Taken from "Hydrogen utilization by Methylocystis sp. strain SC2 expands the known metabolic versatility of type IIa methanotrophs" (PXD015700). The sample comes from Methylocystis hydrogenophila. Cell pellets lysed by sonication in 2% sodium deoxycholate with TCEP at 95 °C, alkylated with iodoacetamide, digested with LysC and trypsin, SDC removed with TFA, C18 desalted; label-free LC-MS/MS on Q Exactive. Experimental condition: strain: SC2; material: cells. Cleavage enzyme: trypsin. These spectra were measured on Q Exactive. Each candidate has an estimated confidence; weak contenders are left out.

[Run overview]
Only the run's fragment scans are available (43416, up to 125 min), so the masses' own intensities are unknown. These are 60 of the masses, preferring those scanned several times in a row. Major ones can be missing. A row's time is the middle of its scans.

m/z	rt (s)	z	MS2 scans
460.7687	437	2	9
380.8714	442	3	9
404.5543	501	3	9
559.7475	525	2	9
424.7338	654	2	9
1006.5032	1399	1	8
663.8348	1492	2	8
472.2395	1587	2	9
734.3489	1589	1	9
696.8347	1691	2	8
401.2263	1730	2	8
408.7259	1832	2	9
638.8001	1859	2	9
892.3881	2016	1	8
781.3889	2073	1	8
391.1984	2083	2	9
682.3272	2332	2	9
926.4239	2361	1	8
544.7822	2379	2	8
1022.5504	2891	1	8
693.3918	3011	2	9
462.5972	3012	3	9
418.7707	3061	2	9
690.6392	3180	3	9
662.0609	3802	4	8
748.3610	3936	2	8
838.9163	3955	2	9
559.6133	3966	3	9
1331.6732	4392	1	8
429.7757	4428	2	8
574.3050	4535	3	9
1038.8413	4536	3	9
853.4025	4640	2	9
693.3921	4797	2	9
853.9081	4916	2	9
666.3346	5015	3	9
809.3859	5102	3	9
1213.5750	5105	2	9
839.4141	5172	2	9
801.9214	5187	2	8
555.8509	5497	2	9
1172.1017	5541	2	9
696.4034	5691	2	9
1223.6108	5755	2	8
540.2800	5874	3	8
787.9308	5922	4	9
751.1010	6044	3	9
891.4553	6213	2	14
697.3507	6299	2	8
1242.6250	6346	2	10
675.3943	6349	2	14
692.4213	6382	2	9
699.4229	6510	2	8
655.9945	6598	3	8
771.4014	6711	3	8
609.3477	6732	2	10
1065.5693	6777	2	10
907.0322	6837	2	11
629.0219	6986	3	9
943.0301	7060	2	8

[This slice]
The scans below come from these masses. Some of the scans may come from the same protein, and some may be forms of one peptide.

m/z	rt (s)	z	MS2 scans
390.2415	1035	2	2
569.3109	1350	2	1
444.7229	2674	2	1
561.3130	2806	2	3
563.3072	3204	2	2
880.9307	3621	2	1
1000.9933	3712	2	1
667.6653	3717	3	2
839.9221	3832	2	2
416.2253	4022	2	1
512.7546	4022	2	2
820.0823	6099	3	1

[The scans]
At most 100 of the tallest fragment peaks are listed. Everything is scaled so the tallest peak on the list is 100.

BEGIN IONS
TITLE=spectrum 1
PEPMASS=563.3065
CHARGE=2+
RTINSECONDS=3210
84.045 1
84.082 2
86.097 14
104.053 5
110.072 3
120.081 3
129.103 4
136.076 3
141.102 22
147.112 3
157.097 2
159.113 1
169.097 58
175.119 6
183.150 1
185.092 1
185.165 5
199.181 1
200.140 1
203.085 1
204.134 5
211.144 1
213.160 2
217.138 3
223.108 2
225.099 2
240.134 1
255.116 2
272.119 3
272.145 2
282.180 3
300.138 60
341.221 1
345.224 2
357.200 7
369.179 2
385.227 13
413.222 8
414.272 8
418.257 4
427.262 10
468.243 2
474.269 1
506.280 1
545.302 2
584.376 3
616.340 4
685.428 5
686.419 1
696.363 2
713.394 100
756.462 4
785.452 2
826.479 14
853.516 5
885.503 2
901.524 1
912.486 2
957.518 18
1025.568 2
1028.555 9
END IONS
Putative IDs:
* PAMLPAAEVAR - 99%
Peak assignments: {"y1": 175.119, "y3": 345.224, "y4": 474.269, "y5": 545.302, "y6": 616.340, "y7": 713.394, "y7^2+": 357.200, "y8": 826.479, "y9": 957.518, "y10": 1028.555, "b2": 169.097, "b3": 300.138, "b4": 413.222, "y7-NH3": 696.363, "a2": 141.102, "a3": 272.145, "a4": 385.227, "internal LP-CO": 183.150, "internal AM": 203.085, "internal LP": 211.144, "internal PAA": 240.134, "internal LPA": 282.180, "internal PAAE": 369.179, "internal PAAEV": 468.243, "E-H2O immonium": 84.045, "L/I immonium": 86.097, "M immonium": 104.053}

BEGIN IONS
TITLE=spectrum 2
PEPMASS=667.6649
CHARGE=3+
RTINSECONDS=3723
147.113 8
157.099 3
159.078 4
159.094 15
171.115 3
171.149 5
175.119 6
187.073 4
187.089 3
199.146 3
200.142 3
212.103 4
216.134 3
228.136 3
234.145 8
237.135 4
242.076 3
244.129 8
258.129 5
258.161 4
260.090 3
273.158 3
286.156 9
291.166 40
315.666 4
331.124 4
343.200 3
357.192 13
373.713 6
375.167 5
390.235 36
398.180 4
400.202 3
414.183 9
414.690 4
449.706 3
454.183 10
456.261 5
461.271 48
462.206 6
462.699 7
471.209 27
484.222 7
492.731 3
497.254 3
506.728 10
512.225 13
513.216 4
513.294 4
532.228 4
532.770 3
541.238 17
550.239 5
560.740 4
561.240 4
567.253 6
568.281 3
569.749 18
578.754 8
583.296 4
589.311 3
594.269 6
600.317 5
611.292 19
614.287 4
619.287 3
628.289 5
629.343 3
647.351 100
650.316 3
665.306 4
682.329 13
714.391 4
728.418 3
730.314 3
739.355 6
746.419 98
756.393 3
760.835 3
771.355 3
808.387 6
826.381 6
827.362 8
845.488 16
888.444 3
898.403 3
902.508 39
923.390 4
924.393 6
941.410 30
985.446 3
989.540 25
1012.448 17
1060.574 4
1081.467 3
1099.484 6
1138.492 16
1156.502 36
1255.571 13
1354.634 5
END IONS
Putative IDs:
* NPYHVAGSDASGVVWAVGSK - 99%
Peak assignments: {"y1": 147.113, "y2": 234.145, "y3": 291.166, "y4": 390.235, "y5": 461.271, "y6": 647.351, "y7": 746.419, "y7^2+": 373.713, "y8": 845.488, "y9": 902.508, "y10": 989.540, "y11": 1060.574, "b2": 212.103, "b3": 375.167, "b4": 512.225, "b5": 611.292, "b6": 682.329, "b7": 739.355, "b8": 826.381, "b9": 941.410, "b9^2+": 471.209, "b10": 1012.448, "b10^2+": 506.728, "b11": 1099.484, "b11^2+": 550.239, "b12": 1156.502, "b12^2+": 578.754, "b13": 1255.571, "b13^2+": 628.289, "b14": 1354.634, "y2-H2O": 216.134, "y3-H2O": 273.158, "y6-H2O": 629.343, "y6-NH3^2+": 315.666, "b5-NH3": 594.269, "b6-NH3": 665.306, "b9-H2O^2+": 462.206, "b9-NH3^2+": 462.699, "b11-H2O": 1081.467, "b11-H2O^2+": 541.238, "b12-H2O": 1138.492, "b12-H2O^2+": 569.749, "b13-H2O^2+": 619.287, "a5": 583.296, "internal GV": 157.099, "internal DA": 187.073, "internal VAG": 228.136, "internal HV": 237.135, "internal SGV": 244.129, "internal VW-CO": 258.161, "internal VW": 286.156, "internal AGSD": 331.124, "internal SGVV": 343.200, "internal VWA": 357.192, "internal PYH": 398.180, "internal VVWA": 456.261, "internal PYHV": 497.254, "W immonium": 159.094}

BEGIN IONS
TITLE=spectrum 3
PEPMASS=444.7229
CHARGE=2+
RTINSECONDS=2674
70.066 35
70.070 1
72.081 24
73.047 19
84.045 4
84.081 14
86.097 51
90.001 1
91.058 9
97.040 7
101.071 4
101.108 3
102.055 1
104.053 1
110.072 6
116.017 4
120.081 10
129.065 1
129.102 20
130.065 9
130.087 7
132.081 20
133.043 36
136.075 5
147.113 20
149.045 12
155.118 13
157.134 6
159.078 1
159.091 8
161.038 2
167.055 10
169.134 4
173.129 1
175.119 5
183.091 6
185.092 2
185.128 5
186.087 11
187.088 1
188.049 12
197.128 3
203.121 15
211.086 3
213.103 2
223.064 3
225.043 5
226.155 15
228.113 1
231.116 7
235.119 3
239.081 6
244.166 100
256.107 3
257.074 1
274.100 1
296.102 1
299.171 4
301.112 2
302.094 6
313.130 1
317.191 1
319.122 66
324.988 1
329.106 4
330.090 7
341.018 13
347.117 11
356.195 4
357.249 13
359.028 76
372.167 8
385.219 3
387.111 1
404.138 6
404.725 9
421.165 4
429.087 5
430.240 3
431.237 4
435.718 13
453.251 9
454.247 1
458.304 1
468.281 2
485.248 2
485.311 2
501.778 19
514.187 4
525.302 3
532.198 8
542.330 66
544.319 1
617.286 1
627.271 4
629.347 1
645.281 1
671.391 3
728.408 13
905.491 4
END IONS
Putative IDs:
* C[Carbamidomethyl]WGQLPK - 99%
Peak assignments: {"y1": 147.113, "y2": 244.166, "y3": 357.249, "y4": 485.311, "y5": 542.330, "y6": 728.408, "b2": 347.117, "b3": 404.138, "b4": 532.198, "b5": 645.281, "y1-H2O": 129.102, "y1-NH3": 130.087, "y2-H2O": 226.155, "y4-NH3": 468.281, "y5-NH3": 525.302, "y6-NH3^2+": 356.195, "b2-H2O": 329.106, "b4-H2O": 514.187, "b5-H2O": 627.271, "a1": 133.043, "a2": 319.122, "a5": 617.286, "p-H2O^2+": 435.718, "internal GQ": 186.087, "internal GQL": 299.171, "internal WGQ": 372.167, "internal WGQL": 485.248, "P immonium": 70.066, "Q-NH3 immonium": 84.045, "K-NH3 immonium": 84.081, "L/I immonium": 86.097, "Q immonium": 101.071, "K immonium": 101.108, "W immonium": 159.091}

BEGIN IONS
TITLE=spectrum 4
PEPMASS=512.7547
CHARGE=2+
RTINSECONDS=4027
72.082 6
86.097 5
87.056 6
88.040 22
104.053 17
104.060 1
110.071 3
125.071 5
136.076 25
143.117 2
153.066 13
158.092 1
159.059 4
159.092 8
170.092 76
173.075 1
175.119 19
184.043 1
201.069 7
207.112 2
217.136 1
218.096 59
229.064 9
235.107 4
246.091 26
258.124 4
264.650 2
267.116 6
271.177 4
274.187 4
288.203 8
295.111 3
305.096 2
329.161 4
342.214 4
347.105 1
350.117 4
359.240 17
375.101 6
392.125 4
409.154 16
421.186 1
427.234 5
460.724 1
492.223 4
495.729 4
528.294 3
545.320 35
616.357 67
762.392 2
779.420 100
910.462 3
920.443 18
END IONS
Putative IDs:
* NMYAWAIR - 99%
Peak assignments: {"y1": 175.119, "y2": 288.203, "y3": 359.240, "y4": 545.320, "y5": 616.357, "y6": 779.420, "y7": 910.462, "b2": 246.091, "b3": 409.154, "y1-NH3": 158.092, "y2-NH3": 271.177, "y3-NH3": 342.214, "y4-NH3": 528.294, "y4-NH3^2+": 264.650, "y6-NH3": 762.392, "b2-NH3": 229.064, "b3-NH3": 392.125, "a1": 87.056, "a2": 218.096, "internal YA-CO": 207.112, "internal YA": 235.107, "internal AW": 258.124, "internal MY-CO": 267.116, "internal MY": 295.111, "internal AWA": 329.161, "internal YAW": 421.186, "internal YAWA": 492.223, "L/I immonium": 86.097, "M immonium": 104.053, "Y immonium": 136.076, "W immonium": 159.092}

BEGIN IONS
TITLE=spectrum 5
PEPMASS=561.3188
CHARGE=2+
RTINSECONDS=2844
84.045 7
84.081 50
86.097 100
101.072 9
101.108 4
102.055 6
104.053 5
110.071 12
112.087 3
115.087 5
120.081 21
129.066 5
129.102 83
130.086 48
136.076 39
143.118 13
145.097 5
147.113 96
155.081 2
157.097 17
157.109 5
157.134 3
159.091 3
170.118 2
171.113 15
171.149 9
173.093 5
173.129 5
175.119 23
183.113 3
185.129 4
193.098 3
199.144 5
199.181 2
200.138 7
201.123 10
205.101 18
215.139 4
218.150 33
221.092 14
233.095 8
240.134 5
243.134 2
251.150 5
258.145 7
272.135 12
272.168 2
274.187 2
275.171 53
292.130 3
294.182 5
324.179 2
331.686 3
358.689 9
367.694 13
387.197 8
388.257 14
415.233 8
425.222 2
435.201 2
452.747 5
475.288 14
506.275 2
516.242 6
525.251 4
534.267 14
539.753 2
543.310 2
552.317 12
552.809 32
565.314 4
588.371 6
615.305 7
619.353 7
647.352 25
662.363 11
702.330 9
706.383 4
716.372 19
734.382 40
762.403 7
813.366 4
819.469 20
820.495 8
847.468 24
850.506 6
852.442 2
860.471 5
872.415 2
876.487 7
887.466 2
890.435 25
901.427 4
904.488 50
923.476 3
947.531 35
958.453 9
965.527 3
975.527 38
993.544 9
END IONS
Putative IDs:
* RDYVLSLGAK - 99%
Peak assignments: {"y1": 147.113, "y2": 218.150, "y3": 275.171, "y4": 388.257, "y5": 475.288, "y6": 588.371, "y8": 850.506, "y9": 965.527, "b2": 272.135, "b3": 435.201, "b4": 534.267, "b5": 647.352, "b5^2+": 324.179, "b6": 734.382, "b6^2+": 367.694, "b7": 847.468, "b8": 904.488, "b8^2+": 452.747, "b9": 975.527, "y1-H2O": 129.102, "y1-NH3": 130.086, "y2-H2O": 200.138, "y2-NH3": 201.123, "y3-NH3": 258.145, "b6-H2O": 716.372, "b6-H2O^2+": 358.689, "b7-H2O^2+": 415.233, "b8-NH3": 887.466, "a4": 506.275, "a5": 619.353, "a6": 706.383, "a7": 819.469, "a9": 947.531, "p-H2O^2+": 552.317, "p-NH3^2+": 552.809, "internal GA-CO": 101.072, "internal GA": 129.066, "internal LG-CO": 143.118, "internal LG": 171.113, "K-NH3 immonium": 84.081, "L/I immonium": 86.097, "K immonium": 101.108, "R-NH3 immonium": 112.087, "Y immonium": 136.076}

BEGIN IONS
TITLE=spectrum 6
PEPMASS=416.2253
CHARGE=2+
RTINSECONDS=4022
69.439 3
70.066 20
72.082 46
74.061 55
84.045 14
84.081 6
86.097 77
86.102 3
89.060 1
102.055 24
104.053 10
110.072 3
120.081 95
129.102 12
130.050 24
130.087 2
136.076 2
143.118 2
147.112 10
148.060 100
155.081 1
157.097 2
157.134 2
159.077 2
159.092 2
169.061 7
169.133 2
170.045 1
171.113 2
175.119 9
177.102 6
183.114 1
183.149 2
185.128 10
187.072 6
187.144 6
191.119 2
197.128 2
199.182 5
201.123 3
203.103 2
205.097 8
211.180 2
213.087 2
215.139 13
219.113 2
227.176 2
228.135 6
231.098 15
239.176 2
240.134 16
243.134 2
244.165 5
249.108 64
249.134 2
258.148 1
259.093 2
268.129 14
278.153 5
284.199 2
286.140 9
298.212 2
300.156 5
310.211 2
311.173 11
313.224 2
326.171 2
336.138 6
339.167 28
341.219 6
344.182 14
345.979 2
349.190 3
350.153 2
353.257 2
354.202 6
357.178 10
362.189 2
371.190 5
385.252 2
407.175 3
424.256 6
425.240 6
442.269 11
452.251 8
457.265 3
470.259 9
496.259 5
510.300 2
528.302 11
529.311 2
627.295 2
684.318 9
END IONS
Putative IDs:
* EGVALLTE - 99%
Peak assignments: {"y1": 148.060, "y2": 249.108, "y3": 362.189, "b2": 187.072, "b3": 286.140, "b4": 357.178, "b5": 470.259, "y1-H2O": 130.050, "y2-H2O": 231.098, "y3-H2O": 344.182, "y4-H2O": 457.265, "y5-H2O": 528.302, "b2-H2O": 169.061, "b3-H2O": 268.129, "b4-H2O": 339.167, "b5-H2O": 452.251, "a1": 102.055, "a2": 159.077, "a3": 258.148, "a5": 442.269, "internal GV-CO": 129.102, "internal VA-CO": 143.118, "internal GV": 157.097, "internal AL-CO": 157.134, "internal VA": 171.113, "internal AL": 185.128, "internal LT-CO": 187.144, "internal LT-H2O": 197.128, "internal LL-CO": 199.182, "internal LT": 215.139, "internal LL": 227.176, "internal GVA": 228.135, "internal VAL": 284.199, "internal ALL": 298.212, "internal GVAL": 341.219, "V immonium": 72.082, "T immonium": 74.061, "E-H2O immonium": 84.045, "L/I immonium": 86.097}

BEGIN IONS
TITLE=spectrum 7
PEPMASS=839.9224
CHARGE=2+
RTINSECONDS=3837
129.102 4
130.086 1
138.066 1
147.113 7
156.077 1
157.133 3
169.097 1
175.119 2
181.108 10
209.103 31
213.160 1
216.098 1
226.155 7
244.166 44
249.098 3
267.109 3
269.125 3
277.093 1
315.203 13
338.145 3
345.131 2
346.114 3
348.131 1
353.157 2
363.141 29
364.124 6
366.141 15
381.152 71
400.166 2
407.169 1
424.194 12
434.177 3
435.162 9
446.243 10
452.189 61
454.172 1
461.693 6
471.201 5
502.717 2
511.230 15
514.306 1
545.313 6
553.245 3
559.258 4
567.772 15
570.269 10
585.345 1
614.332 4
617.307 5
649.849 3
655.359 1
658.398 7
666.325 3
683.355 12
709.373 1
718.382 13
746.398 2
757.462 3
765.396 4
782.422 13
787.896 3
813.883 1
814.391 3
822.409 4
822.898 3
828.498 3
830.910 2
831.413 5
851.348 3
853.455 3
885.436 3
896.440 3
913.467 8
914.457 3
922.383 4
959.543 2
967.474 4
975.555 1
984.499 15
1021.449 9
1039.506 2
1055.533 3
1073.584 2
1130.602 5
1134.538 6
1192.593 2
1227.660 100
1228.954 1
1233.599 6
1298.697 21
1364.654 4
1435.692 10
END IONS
Putative IDs:
* NEHAPGNMAVLVNALE - 90%
Peak assignments: {"y8": 828.498, "y10": 1073.584, "y11": 1130.602, "y12": 1227.660, "y13": 1298.697, "y14^2+": 718.382, "b3": 381.152, "b4": 452.189, "b8": 851.348, "b9": 922.383, "b9^2+": 461.693, "b10": 1021.449, "b10^2+": 511.230, "b11": 1134.538, "b11^2+": 567.772, "b12": 1233.599, "b12^2+": 617.307, "y14-H2O^2+": 709.373, "b3-H2O": 363.141, "b3-NH3": 364.124, "b4-H2O": 434.177, "b4-NH3": 435.162, "b10-NH3^2+": 502.717, "b11-NH3^2+": 559.258, "a2": 216.098, "a3": 353.157, "a4": 424.194, "p-H2O^2+": 830.910, "p-NH3^2+": 831.413, "internal AP": 169.097, "internal HA-CO": 181.108, "internal HA": 209.103, "internal VL": 213.160, "internal EH-H2O": 249.098, "internal EH": 267.109, "internal PGN": 269.125, "internal EHA": 338.145, "internal PGNM": 400.166, "internal PGNMA": 471.201, "internal PGNMAV": 570.269}

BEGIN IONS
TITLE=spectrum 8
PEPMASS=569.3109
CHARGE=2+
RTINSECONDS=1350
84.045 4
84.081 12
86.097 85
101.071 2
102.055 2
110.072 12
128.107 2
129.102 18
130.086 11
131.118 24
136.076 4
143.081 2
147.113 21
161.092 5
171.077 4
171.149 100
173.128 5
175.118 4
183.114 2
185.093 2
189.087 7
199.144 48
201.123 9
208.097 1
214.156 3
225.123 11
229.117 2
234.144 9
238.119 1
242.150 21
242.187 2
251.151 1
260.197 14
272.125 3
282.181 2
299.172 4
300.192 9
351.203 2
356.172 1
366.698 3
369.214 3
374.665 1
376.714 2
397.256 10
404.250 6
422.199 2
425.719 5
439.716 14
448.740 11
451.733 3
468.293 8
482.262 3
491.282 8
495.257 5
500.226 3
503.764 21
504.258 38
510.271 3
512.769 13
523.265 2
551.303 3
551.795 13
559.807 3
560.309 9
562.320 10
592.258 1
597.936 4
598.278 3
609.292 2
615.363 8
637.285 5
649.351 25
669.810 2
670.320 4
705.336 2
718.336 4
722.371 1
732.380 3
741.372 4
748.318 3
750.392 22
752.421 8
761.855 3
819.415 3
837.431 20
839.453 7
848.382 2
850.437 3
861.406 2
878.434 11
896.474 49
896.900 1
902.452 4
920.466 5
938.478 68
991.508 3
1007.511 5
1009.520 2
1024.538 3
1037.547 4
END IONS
Putative IDs:
* IQGSHFAHLK - 99%
Peak assignments: {"y1": 147.113, "y2": 260.197, "y3": 397.256, "y4": 468.293, "y5": 615.363, "y6": 752.421, "y6^2+": 376.714, "y7": 839.453, "y8": 896.474, "y8^2+": 448.740, "y9": 1024.538, "y9^2+": 512.769, "b2": 242.150, "b3": 299.172, "b5": 523.265, "b7": 741.372, "b8": 878.434, "b8^2+": 439.716, "b9": 991.508, "y1-H2O": 129.102, "y1-NH3": 130.086, "y2-H2O": 242.187, "y9-NH3": 1007.511, "y9-H2O^2+": 503.764, "y9-NH3^2+": 504.258, "b2-NH3": 225.123, "b8-NH3": 861.406, "a2": 214.156, "a8": 850.437, "p-H2O^2+": 560.309, "internal HL": 251.151, "internal HFA": 356.172, "Q-NH3 immonium": 84.045, "K-NH3 immonium": 84.081, "L/I immonium": 86.097, "Q immonium": 101.071, "H immonium": 110.072}

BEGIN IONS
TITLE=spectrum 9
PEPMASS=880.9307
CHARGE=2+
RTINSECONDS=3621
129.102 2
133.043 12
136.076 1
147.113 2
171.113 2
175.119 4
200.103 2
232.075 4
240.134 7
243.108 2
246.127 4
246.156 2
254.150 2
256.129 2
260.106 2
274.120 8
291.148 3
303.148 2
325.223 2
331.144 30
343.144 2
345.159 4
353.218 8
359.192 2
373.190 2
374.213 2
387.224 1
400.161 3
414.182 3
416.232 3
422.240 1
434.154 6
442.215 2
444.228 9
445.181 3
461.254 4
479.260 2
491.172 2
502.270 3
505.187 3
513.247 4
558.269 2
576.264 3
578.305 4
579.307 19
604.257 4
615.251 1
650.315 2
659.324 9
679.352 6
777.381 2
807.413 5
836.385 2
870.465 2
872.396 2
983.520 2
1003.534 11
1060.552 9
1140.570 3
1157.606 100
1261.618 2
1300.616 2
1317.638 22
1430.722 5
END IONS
Putative IDs:
* VAC[Carbamidomethyl]LC[Carbamidomethyl]PGPVQTGFQAR - 99%
Peak assignments: {"y1": 175.119, "y2": 246.156, "y3": 374.213, "y5": 578.305, "y6": 679.352, "y7": 807.413, "y9": 1003.534, "y9^2+": 502.270, "y10": 1060.552, "y11": 1157.606, "y11^2+": 579.307, "y12": 1317.638, "y12^2+": 659.324, "y13": 1430.722, "b2": 171.113, "b3": 331.144, "b4": 444.228, "b5": 604.257, "y11-NH3": 1140.570, "y12-NH3": 1300.616, "y12-H2O^2+": 650.315, "a3": 303.148, "a4": 416.232, "a5": 576.264, "internal QA": 200.103, "internal AC[Carbamidomethyl]": 232.075, "internal C[Carbamidomethyl]L-CO": 246.127, "internal GPV": 254.150, "internal C[Carbamidomethyl]L": 274.120, "internal AC[Carbamidomethyl]L": 345.159, "internal C[Carbamidomethyl]LC[Carbamidomethyl]": 434.154, "internal PGPVQ": 479.260, "internal AC[Carbamidomethyl]LC[Carbamidomethyl]": 505.187, "C(cam) immonium": 133.043}

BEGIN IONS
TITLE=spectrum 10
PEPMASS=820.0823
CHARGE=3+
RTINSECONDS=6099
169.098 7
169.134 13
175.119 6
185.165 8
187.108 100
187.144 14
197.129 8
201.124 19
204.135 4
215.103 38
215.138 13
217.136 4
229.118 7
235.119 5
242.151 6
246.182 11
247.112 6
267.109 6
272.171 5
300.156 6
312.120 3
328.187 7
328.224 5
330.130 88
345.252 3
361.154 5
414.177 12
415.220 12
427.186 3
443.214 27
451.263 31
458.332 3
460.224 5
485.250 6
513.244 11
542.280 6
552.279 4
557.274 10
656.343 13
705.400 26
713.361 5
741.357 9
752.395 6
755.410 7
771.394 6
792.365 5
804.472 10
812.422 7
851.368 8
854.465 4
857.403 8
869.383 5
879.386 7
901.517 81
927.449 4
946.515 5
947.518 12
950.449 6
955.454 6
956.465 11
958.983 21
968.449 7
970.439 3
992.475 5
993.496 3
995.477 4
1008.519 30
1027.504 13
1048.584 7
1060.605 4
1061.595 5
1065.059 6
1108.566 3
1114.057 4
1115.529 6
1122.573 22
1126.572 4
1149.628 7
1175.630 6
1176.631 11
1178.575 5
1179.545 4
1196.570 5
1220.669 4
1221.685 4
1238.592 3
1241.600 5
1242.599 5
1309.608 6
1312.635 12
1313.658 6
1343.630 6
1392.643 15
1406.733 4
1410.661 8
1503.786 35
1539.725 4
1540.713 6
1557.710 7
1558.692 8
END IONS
Putative IDs:
* DVDIVFEHPGEQTFPVSCLVVK - 90%
Peak assignments: {"y2": 246.182, "y3": 345.252, "y4": 458.332, "y11": 1220.669, "y13": 1406.733, "y14": 1503.786, "y14^2+": 752.395, "y17^2+": 958.983, "y18^2+": 1008.519, "y19^2+": 1065.059, "y20^2+": 1122.573, "b2": 215.103, "b3": 330.130, "b4": 443.214, "b5": 542.280, "b8": 955.454, "y3-NH3": 328.224, "y15-NH3^2+": 812.422, "y20-NH3^2+": 1114.057, "b3-H2O": 312.120, "a2": 187.108, "a4": 415.220, "internal VDI": 328.187, "internal FEH": 414.177, "internal VFEH": 513.244}

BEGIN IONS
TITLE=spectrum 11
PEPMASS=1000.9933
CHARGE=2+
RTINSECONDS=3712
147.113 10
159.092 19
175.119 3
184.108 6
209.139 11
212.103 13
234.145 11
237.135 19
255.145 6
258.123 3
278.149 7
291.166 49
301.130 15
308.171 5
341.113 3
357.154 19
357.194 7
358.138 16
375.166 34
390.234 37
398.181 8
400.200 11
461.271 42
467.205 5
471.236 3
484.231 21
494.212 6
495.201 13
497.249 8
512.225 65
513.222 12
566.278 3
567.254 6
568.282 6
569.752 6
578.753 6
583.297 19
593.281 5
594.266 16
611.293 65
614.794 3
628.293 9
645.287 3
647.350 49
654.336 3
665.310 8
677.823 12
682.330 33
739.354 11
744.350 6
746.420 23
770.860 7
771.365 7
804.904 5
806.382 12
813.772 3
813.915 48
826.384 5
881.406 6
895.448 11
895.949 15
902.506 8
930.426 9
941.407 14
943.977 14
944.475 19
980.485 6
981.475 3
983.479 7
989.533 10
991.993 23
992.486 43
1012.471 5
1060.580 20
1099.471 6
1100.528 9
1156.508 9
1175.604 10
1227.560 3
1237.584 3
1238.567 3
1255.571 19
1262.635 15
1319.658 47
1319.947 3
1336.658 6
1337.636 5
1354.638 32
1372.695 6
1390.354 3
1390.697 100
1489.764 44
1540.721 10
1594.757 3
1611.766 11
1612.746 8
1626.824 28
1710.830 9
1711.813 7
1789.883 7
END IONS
The same neutral mass as scan 2, at another charge and at about the same time. Recurring here: scan 2's y3, y4, y5, y6, y7, y9, y10 and y11.
Putative IDs:
* NPYHVAGSDASGVVWAVGSK - 99%
Peak assignments: {"y1": 147.113, "y2": 234.145, "y3": 291.166, "y4": 390.234, "y5": 461.271, "y6": 647.350, "y7": 746.420, "y9": 902.506, "y10": 989.533, "y11": 1060.580, "y12": 1175.604, "y13": 1262.635, "y14": 1319.658, "y15": 1390.697, "y16": 1489.764, "y17": 1626.824, "y17^2+": 813.915, "y18": 1789.883, "y18^2+": 895.448, "y19^2+": 943.977, "b2": 212.103, "b3": 375.166, "b4": 512.225, "b5": 611.293, "b6": 682.330, "b7": 739.354, "b8": 826.384, "b9": 941.407, "b11": 1099.471, "b12": 1156.508, "b12^2+": 578.753, "b13": 1255.571, "b13^2+": 628.293, "b14": 1354.638, "b14^2+": 677.823, "b15": 1540.721, "b15^2+": 770.860, "b16": 1611.766, "b16^2+": 806.382, "b17": 1710.830, "y15-H2O": 1372.695, "y17-H2O^2+": 804.904, "b3-H2O": 357.154, "b3-NH3": 358.138, "b4-H2O": 494.212, "b4-NH3": 495.201, "b5-H2O": 593.281, "b5-NH3": 594.266, "b6-NH3": 665.310, "b12-H2O^2+": 569.752, "a2": 184.108, "a4": 484.231, "a5": 583.297, "a6": 654.336, "p-H2O^2+": 991.993, "p-NH3^2+": 992.486, "internal HV-CO": 209.139, "internal HV": 237.135, "internal WA": 258.123, "internal YH": 301.130, "internal HVA": 308.171, "internal VWA": 357.194, "internal PYH": 398.181, "internal YHV": 400.200, "internal YHVA": 471.236, "internal PYHV": 497.249, "W immonium": 159.092, "b15^2+ isotope": 771.365, "y18^2+ isotope": 895.949, "y19^2+ isotope": 944.475}

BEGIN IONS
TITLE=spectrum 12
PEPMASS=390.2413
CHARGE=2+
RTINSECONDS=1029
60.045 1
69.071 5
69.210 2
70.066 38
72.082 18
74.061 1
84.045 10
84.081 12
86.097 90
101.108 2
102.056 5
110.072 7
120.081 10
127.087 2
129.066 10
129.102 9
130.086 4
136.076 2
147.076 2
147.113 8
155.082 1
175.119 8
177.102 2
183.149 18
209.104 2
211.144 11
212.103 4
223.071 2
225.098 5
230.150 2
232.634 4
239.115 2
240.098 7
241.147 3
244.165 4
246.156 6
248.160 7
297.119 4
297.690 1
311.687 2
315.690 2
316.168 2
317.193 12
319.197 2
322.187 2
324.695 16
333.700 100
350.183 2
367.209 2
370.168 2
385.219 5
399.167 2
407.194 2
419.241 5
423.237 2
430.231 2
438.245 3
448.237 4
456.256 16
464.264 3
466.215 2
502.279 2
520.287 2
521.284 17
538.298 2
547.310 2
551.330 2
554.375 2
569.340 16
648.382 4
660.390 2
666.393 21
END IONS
Putative IDs:
* IPLAHTK - 98%
Peak assignments: {"y1": 147.113, "y2": 248.160, "y3": 385.219, "y4": 456.256, "y5": 569.340, "y6": 666.393, "y6^2+": 333.700, "b2": 211.144, "b6^2+": 317.193, "y1-H2O": 129.102, "y1-NH3": 130.086, "y2-H2O": 230.150, "y3-H2O": 367.209, "y4-H2O": 438.245, "y5-H2O": 551.330, "y6-H2O": 648.382, "y6-H2O^2+": 324.695, "a2": 183.149, "internal AH": 209.104, "internal HT": 239.115, "internal LAH": 322.187, "internal PLAH": 419.241, "internal LAHT": 423.237, "internal PLAHT": 520.287, "P immonium": 70.066, "T immonium": 74.061, "K-NH3 immonium": 84.081, "L/I immonium": 86.097, "K immonium": 101.108, "H immonium": 110.072}

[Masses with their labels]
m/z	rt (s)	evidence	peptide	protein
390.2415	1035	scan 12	IPLAHTK	ccrA
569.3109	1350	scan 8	IQGSHFAHLK	ccrA
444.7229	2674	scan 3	C[Carbamidomethyl]WGQLPK	ccrA
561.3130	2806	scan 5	RDYVLSLGAK	ccrA
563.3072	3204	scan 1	PAMLPAAEVAR	SDR family oxidoreductase (A0ABX6EH17)
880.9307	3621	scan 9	VAC[Carbamidomethyl]LC[Carbamidomethyl]PGPVQTGFQAR	SDR family oxidoreductase (A0ABX6EH17)
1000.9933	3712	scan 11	NPYHVAGSDASGVVWAVGSK	ccrA
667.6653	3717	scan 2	NPYHVAGSDASGVVWAVGSK	ccrA
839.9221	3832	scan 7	NEHAPGNMAVLVNALE	a variant or close relative of ccrA
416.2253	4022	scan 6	EGVALLTE	Methane monooxygenase/ammonia monooxygenase subunit C (A0A3G8M3A3)
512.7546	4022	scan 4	NMYAWAIR	ccrA
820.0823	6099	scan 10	DVDIVFEHPGEQTFPVSCLVVK	ccrA

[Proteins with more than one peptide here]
- Scans 1 and 9: 2 peptides of SDR family oxidoreductase (F7D13_06555, A0ABX6EH17, Methylocystis rosea). These scans cover residues 178-193 and 207-217 of its 262 residues.
- Scans 2, 3, 4, 5, 7, 8, 10, 11 and 12: 8 peptides of Crotonyl-CoA carboxylase/reductase (ccrA, A0ABX6EJE4, Methylocystis rosea) or of its close relatives.